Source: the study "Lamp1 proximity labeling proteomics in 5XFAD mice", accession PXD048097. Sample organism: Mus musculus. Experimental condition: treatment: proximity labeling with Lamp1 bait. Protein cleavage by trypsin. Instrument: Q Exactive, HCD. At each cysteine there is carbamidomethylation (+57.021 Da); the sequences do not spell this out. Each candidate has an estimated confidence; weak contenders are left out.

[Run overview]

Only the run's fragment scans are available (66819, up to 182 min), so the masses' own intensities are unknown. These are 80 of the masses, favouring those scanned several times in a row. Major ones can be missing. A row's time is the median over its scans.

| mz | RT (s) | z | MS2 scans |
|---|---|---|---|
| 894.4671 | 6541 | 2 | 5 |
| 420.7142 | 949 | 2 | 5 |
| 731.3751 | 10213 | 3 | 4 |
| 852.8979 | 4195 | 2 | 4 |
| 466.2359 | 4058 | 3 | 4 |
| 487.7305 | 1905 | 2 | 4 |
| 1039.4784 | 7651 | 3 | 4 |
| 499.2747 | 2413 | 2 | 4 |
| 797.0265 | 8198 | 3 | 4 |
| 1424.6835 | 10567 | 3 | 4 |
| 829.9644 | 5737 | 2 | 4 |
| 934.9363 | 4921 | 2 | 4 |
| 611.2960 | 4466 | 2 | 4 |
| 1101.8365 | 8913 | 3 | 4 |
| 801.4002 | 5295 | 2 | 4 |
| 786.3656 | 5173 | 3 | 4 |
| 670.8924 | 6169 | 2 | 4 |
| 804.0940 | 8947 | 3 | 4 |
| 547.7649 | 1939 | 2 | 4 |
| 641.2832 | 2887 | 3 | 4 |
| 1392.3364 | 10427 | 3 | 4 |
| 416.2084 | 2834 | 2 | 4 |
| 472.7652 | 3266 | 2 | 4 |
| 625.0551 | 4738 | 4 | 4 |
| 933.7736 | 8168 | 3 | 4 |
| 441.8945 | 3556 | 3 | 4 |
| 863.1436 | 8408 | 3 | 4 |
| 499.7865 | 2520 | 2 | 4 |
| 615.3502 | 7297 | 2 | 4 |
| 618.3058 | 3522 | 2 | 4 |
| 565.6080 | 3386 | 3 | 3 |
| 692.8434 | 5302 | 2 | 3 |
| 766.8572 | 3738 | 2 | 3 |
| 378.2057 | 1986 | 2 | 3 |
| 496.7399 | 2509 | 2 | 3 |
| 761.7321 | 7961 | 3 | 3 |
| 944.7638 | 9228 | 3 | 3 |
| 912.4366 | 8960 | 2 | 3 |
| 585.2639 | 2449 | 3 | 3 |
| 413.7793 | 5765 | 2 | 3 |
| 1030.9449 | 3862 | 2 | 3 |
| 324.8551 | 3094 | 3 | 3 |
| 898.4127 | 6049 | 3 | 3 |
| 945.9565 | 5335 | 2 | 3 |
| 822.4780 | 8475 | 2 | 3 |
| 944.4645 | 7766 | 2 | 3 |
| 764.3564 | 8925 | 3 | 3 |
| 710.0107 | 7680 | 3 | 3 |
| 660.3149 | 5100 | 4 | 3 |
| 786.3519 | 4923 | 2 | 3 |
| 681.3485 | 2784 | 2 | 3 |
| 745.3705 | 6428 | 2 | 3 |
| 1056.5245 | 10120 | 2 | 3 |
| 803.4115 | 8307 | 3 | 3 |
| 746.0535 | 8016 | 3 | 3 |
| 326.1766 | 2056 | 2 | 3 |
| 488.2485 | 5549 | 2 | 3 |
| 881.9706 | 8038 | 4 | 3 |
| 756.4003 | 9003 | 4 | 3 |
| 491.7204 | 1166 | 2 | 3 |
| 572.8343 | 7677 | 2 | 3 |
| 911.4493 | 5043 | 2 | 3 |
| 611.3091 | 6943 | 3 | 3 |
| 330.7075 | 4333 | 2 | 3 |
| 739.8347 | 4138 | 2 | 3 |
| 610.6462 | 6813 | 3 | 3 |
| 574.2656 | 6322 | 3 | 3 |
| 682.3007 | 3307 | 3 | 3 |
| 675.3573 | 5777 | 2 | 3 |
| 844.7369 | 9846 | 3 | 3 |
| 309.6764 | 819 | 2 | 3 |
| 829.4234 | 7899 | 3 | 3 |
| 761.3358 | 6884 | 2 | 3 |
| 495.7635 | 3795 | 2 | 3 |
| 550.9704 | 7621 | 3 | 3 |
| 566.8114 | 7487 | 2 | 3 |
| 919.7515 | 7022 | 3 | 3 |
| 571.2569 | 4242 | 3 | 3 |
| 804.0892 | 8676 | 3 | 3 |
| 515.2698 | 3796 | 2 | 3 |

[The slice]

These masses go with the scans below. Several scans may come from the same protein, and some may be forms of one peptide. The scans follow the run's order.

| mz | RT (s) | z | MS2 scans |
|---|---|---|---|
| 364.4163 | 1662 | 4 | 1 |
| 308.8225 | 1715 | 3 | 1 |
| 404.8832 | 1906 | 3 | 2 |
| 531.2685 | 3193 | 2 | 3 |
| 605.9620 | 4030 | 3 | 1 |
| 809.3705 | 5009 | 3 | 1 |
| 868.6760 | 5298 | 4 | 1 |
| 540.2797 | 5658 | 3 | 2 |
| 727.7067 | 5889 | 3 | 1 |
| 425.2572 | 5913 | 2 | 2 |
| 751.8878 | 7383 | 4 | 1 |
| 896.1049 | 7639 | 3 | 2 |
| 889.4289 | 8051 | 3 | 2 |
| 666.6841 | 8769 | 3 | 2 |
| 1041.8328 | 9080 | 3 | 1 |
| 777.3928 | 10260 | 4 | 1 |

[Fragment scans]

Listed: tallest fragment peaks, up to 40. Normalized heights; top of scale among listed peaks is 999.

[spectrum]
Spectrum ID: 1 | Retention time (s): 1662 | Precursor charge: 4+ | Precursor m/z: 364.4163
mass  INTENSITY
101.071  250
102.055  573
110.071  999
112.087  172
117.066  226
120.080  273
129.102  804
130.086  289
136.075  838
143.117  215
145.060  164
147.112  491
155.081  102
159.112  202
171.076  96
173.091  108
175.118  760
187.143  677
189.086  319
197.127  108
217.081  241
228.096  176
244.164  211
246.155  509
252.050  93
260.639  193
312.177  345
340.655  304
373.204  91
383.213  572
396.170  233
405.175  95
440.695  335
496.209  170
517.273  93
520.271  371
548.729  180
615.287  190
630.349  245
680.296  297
Top hit: GSTISEAECHHAR
Match probability: 99%
Peak labels: 102.06: immonium E; 110.07: immonium H; 112.09: immonium R-17; 117.07: a2; 145.06: b2; 171.08: internal ST-18; 175.12: y1; 189.09: internal ST; 217.08: internal SE; 228.10: b3-18; 246.16: y2; 260.64: y4(2+); 340.66: y5(2+); 383.21: y3; 396.17: y6-18(2+); 405.18: y6(2+); 440.70: y7(2+); 496.21: y8-18(2+); 520.27: y4; 548.73: y9(2+); 680.30: y5

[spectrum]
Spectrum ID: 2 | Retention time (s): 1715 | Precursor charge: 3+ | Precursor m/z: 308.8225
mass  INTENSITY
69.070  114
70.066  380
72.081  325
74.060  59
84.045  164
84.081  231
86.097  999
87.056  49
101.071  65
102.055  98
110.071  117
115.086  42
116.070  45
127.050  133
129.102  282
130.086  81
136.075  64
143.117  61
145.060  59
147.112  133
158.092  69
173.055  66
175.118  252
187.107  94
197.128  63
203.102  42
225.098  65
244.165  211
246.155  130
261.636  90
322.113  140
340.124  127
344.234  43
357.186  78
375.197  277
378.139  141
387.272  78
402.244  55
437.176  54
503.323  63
Top hit: SHDPIEAR
Match probability: 99%
Peak labels: 70.07: immonium P; 84.05: immonium E-18; 86.10: immonium L/I; 102.06: immonium E; 110.07: immonium H; 158.09: y1-17; 175.12: y1; 225.10: b2; 246.16: y2; 322.11: b3-18; 340.12: b3; 357.19: y3-18; 375.20: y3; 437.18: b4

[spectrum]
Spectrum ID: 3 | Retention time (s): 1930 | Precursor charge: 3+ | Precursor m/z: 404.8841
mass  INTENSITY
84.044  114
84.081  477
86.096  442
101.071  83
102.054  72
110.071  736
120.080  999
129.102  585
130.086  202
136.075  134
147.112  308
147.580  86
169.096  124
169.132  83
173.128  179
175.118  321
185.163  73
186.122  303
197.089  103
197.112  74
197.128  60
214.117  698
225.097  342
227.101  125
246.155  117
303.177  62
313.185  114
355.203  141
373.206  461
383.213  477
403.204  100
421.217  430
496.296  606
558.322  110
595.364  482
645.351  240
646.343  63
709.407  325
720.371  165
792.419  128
Top hit: HSPVFSGKPEK
Match probability: 99%
Peak labels: 84.04: immonium E-18; 84.08: immonium K-17; 102.05: immonium E; 110.07: immonium H; 120.08: immonium F; 129.10: y1-18; 130.09: y1-17; 147.11: y1; 225.10: b2; 373.21: y3; 403.20: b4-18; 421.22: b4; 558.32: y5; 645.35: y6; 792.42: y7
Probable second peptide in the scan: VNVIHAR (2+), giving 175.12: y1; 214.12: b2; 246.16: y2; 313.19: b3; 383.21: y3; 496.30: y4; 595.36: y5; 709.41: y6

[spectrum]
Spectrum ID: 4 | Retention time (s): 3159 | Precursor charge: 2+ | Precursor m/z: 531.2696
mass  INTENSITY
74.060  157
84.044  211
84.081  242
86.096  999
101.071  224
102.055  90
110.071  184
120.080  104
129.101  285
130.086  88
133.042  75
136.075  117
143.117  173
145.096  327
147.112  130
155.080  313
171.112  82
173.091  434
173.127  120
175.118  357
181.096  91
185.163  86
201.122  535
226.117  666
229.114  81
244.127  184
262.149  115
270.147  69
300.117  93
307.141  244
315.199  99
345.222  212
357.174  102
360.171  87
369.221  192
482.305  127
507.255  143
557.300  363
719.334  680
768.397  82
Top hit: ATAVPDSLCK
Match probability: 99%
Peak labels: 74.06: immonium T; 84.08: immonium K-17; 86.10: immonium L/I; 129.10: y1-18; 130.09: y1-17; 133.04: immonium C(cam); 143.12: internal AV-28; 145.10: a2; 147.11: y1; 155.08: b2-18; 171.11: internal AV; 173.09: b2; 173.13: internal SL-28; 201.12: internal SL; 226.12: b3-18; 244.13: b3; 300.12: internal PDS; 307.14: y2; 360.17: y6(2+); 507.26: y4; 719.33: y6

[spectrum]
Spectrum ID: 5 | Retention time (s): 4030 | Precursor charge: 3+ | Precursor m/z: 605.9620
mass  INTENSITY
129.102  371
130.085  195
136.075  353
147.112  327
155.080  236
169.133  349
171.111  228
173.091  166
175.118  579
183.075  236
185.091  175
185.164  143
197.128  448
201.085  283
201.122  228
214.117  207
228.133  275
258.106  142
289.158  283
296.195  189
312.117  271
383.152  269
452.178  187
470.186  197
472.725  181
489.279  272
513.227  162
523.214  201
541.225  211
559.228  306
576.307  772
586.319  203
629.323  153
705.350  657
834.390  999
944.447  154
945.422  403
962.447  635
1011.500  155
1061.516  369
Top hit: EAEASAPVVQEESSINR
Match probability: 99%
Peak labels: 169.13: internal PV-28; 173.09: a2; 175.12: y1; 183.08: b2-18; 197.13: internal PV; 201.09: b2; 201.12: internal SI; 228.13: internal VQ; 258.11: internal QE; 289.16: y2; 296.20: internal PVV; 312.12: b3-18; 383.15: b4-18; 470.19: b5-18; 472.73: y8-18(2+); 489.28: y4; 541.23: b6-18; 559.23: b6; 576.31: y5; 629.32: y11(2+); 705.35: y6; 834.39: y7; 944.45: y8-18; 945.42: y8-17; 962.45: y8; 1061.52: y9

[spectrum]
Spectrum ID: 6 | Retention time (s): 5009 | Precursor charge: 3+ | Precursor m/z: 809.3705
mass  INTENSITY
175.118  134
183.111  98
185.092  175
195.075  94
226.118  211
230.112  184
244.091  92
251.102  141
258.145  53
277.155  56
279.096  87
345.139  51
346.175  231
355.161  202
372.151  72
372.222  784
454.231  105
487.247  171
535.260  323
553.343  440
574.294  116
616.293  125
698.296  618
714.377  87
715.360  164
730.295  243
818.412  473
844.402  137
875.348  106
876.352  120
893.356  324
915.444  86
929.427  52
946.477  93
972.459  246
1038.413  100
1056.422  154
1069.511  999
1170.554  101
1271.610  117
Top hit: TQDQQEYYVTTPGAEVEDPQK
Match probability: 99%
Peak labels: 226.12: internal PQ; 230.11: b2; 244.09: internal QD; 258.15: y2-17; 345.14: b3; 355.16: internal PGAE; 372.15: internal QDQ; 372.22: y3; 454.23: internal PGAEV; 487.25: y4; 535.26: y10(2+); 616.29: y5; 715.36: y6; 730.30: b6; 844.40: y7; 875.35: b7-18; 893.36: b7; 915.44: y8; 972.46: y9; 1038.41: b8-18; 1056.42: b8; 1069.51: y10; 1170.55: y11; 1271.61: y12

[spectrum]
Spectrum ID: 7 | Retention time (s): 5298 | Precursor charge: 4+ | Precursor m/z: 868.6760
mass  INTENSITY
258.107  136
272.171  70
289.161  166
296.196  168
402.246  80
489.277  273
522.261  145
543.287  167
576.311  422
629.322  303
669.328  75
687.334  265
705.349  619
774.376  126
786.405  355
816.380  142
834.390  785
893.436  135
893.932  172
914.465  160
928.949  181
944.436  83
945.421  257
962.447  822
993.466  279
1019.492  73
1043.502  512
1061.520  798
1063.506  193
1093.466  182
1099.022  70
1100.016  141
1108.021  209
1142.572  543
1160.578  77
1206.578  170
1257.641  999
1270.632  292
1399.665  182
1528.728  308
Compared with scan 5, the neutral mass is about 1655.81 Da heavier. Shared peaks include scan 5's y2, y4, y5, y6, y7, y8, y9 and y11(2+).
Top hit: RGTVEGSVQEVQEEKEAEASAPVVQEESSINR
Match probability: 99%
Peak labels: 258.11: internal QE; 289.16: y2; 296.20: internal PVV; 402.25: y3; 489.28: y4; 522.26: b10(2+); 543.29: b5; 576.31: y5; 629.32: y11(2+); 669.33: b7-18; 687.33: b7; 705.35: y6; 786.41: b8; 816.38: y7-18; 834.39: y7; 893.44: b16(2+); 893.93: b16(2+) isotope; 914.47: b9; 928.95: b17(2+); 944.44: y8-18; 945.42: y8-17; 962.45: y8; 993.47: b18(2+); 1043.50: b10; 1061.52: y9; 1063.51: b20-18(2+); 1099.02: b21-18(2+); 1108.02: b21(2+); 1142.57: b11; 1160.58: y10; 1206.58: y22-17(2+); 1257.64: y11; 1270.63: b12; 1399.67: b13; 1528.73: b14

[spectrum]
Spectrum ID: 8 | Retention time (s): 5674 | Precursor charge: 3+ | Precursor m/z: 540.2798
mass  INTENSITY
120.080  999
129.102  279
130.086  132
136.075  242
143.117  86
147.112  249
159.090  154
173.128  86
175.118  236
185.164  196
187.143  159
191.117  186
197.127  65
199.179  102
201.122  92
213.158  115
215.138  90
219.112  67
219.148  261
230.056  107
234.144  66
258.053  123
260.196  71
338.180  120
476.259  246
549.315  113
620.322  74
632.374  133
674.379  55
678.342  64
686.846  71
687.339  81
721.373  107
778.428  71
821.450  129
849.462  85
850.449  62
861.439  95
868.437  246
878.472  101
Top hit: VFWGNHSLETSTIK
Match probability: 90%
Peak labels: 120.08: immonium F; 129.10: y1-18; 130.09: y1-17; 147.11: y1; 159.09: immonium W; 219.15: a2; 260.20: y2; 338.18: internal HSL; 549.32: y5; 678.34: y12-17(2+); 686.85: y12(2+); 861.44: y8-17; 878.47: y8

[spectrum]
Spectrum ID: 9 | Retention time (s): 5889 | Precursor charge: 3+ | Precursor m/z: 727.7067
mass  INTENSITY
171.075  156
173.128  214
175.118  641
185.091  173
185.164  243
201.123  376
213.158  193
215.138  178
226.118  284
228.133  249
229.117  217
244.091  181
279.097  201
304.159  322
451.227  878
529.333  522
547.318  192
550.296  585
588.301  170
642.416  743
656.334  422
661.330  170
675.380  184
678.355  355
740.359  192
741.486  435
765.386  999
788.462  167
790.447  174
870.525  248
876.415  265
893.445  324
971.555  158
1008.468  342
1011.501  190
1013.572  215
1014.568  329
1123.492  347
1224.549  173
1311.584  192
Top hit: KTSLVIVESTDDQSQVFER
Match probability: 99%
Peak labels: 173.13: internal SL-28; 175.12: y1; 185.16: internal LV-28; 201.12: internal SL; 213.16: internal LV; 226.12: y3(2+); 229.12: internal VE; 244.09: internal DQ; 304.16: y2; 451.23: y3; 529.33: b5; 550.30: y4; 642.42: b6; 661.33: y5-17; 678.36: y5; 741.49: b7; 765.39: y6; 870.53: b8; 876.42: y15(2+); 893.45: y7; 1008.47: y8; 1123.49: y9; 1224.55: y10; 1311.58: y11
Probable second peptide in the scan: VQQAELHTGSLPQIQSTALR (3+), giving 228.13: b2; 547.32: y5; 675.38: y6; 788.46: y7; 1013.57: y9

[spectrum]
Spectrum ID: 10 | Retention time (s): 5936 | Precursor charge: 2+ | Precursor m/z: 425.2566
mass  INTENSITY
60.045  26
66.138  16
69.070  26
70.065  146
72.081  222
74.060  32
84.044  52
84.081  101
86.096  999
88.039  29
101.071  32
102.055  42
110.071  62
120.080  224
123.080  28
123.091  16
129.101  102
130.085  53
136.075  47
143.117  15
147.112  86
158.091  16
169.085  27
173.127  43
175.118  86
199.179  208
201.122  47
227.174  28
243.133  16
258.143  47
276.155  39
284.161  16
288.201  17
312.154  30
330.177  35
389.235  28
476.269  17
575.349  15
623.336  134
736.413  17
Top hit: IIFSLEK
Match probability: 99%
Peak labels: 60.05: immonium S; 84.04: immonium E-18; 84.08: immonium K-17; 86.10: immonium L/I; 102.06: immonium E; 120.08: immonium F; 129.10: y1-18; 130.09: y1-17; 147.11: y1; 173.13: internal SL-28; 199.18: a2; 201.12: internal SL; 227.17: b2; 243.13: internal LE; 258.14: y2-18; 276.16: y2; 389.24: y3; 476.27: y4; 623.34: y5; 736.41: y6

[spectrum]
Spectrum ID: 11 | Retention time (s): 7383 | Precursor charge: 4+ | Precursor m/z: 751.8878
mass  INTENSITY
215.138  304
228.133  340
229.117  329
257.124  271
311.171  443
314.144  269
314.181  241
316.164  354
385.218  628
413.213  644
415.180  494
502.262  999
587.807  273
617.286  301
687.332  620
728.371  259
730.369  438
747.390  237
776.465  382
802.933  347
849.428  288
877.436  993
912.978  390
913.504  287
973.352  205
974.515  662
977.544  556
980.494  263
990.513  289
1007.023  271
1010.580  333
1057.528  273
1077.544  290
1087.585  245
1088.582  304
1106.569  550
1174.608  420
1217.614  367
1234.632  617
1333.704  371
Top hit: unidentified

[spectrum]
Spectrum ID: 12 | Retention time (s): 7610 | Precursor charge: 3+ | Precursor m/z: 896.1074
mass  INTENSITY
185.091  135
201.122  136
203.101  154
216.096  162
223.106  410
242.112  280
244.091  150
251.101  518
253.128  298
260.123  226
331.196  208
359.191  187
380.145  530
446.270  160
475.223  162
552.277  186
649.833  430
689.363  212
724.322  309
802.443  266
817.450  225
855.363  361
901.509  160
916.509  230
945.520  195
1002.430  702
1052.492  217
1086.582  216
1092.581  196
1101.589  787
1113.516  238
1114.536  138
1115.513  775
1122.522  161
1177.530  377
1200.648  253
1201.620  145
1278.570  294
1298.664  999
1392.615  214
Top hit: EDRPVSFYQLGSSQFQSNAVSLAR
Match probability: 60%
Peak labels: 446.27: y4; 817.45: y8; 945.52: y9; 1092.58: y10; 1122.52: b9

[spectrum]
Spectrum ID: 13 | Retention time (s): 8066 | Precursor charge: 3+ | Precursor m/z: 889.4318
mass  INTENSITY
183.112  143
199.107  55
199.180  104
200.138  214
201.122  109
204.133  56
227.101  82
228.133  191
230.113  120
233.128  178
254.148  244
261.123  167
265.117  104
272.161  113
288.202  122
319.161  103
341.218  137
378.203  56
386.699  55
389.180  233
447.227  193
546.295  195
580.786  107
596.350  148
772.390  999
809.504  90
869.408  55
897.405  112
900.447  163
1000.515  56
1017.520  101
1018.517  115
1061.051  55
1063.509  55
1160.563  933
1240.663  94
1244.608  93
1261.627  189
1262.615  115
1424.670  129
Top hit: NLLENSGWVTQYTPYQPEVSQGR
Match probability: 90%
Peak labels: 183.11: internal VT-18; 199.11: internal TP; 200.14: a2; 201.12: internal VT; 227.10: internal PE; 228.13: b2; 230.11: internal TQ; 233.13: internal PY-28; 261.12: internal PY; 265.12: internal YT; 341.22: b3; 386.70: y7(2+); 389.18: internal PYQ; 447.23: y4; 546.30: y5; 580.79: y10(2+); 772.39: y7; 897.41: b8-17; 900.45: y8; 1063.51: y9; 1160.56: y10; 1424.67: y12

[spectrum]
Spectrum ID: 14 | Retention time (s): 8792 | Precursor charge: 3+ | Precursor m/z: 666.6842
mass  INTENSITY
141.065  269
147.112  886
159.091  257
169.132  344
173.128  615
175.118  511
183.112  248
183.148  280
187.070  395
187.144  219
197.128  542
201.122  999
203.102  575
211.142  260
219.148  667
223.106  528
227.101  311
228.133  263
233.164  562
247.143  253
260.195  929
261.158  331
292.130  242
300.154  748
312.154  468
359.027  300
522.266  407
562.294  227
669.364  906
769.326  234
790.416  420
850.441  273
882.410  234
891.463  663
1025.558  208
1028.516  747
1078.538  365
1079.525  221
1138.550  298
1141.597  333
Top hit: ADIFVDPVLHTACALDIK
Match probability: 99%
Peak labels: 147.11: y1; 187.07: b2; 260.20: y2; 300.15: b3; 312.15: internal VDP; 562.29: y10-18(2+); 669.36: y12(2+); 790.42: y7; 891.46: y8; 1028.52: y9; 1141.60: y10

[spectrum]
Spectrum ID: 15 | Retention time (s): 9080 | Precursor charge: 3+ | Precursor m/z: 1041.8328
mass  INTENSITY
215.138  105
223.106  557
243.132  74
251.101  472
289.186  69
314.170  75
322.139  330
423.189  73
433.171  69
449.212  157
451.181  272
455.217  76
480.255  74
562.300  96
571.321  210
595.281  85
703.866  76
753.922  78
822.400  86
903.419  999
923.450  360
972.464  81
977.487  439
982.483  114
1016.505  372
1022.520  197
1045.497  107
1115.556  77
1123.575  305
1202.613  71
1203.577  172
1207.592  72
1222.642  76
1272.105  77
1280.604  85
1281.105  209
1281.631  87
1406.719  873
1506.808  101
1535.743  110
Top hit: SYAEIEQTITLDHSEGFSVLPDELCAAK
Match probability: 90%
Peak labels: 215.14: internal TI; 223.11: a2; 243.13: internal EI; 251.10: b2; 289.19: y3; 314.17: internal AEI; 322.14: b3; 423.19: a4; 433.17: b4-18; 449.21: y4; 451.18: b4; 562.30: y5; 703.87: y13(2+); 903.42: y8; 1016.51: y9; 1045.50: b19-18(2+); 1115.56: y10; 1202.61: y11; 1207.59: y22-17(2+); 1272.11: y23-17(2+); 1280.60: y23(2+); 1281.11: y23(2+) isotope; 1406.72: y13; 1535.74: y14

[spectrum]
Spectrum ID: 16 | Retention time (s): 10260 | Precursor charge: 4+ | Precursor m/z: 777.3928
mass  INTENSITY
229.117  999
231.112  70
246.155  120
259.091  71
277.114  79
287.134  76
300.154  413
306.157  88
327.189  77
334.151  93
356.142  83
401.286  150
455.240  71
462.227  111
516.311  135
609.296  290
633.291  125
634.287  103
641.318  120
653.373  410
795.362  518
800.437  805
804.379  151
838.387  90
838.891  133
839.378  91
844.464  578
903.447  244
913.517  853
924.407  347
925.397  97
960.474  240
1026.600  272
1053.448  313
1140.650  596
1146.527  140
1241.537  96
Top hit: VEAASGFTSEEKDPEEFLNILFHDILR
Match probability: 90%
Peak labels: 229.12: b2; 259.09: internal EE; 287.13: internal AASG; 300.15: b3; 327.19: y5(2+); 356.14: internal PEE; 401.29: y3; 516.31: y4; 653.37: y5; 800.44: y6; 913.52: y7; 1026.60: y8; 1140.65: y9
Probable second peptide in the scan: AFVHWYVGEGMEEGEFSEAR (3+), giving 246.16: y2; 455.24: b4; 462.23: y4; 609.30: y5; 641.32: b5; 795.36: y7; 804.38: b6; 903.45: b7; 924.41: y8; 960.47: b8; 1053.45: y9; 1146.53: b10

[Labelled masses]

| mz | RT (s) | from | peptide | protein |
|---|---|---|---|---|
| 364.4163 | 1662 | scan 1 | GSTISEAECHHAR | Phf24 |
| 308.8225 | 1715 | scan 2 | SHDPIEAR | Ank2 |
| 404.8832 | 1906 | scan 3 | HSPVFSGKPEK | Ank2 |
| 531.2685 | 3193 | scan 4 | ATAVPDSLCK | Ank2 |
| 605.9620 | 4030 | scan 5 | EAEASAPVVQEESSINR | Phf24 |
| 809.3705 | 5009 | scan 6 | TQDQQEYYVTTPGAEVEDPQK | Ank2 |
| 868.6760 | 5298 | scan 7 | RGTVEGSVQEVQEEKEAEASAPVVQEESSINR | Phf24 |
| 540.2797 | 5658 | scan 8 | VFWGNHSLETSTIK | Rasal1 |
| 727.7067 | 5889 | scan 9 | KTSLVIVESTDDQSQVFER | Ank2 |
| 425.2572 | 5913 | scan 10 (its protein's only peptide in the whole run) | IIFSLEK | Jakmip2 (rests on one peptide) |
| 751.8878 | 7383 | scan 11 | unassigned | - |
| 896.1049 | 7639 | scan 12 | EDRPVSFYQLGSSQFQSNAVSLAR (uncertain) | Asap2, if the peptide is right |
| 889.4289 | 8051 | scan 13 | NLLENSGWVTQYTPYQPEVSQGR | Gldc |
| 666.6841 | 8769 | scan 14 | ADIFVDPVLHTACALDIK | Glg1 |
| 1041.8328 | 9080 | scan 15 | SYAEIEQTITLDHSEGFSVLPDELCAAK | Ank2 |
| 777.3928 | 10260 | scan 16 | VEAASGFTSEEKDPEEFLNILFHDILR | Cyld |

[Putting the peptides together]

- Scans 1, 5 and 7: 3 peptides of PHD finger protein 24 (Phf24, Q80TL4). These scans cover residues 45-76 and 308-320 of its 400 residues.
- Scans 2, 3, 4, 6, 9 and 15: 6 peptides of Ankyrin-2 (Ank2, Q8C8R3). These scans cover residues 1303-1310, 1827-1837, 3616-3643, 3708-3738 and 3784-3802 of its 3898 residues.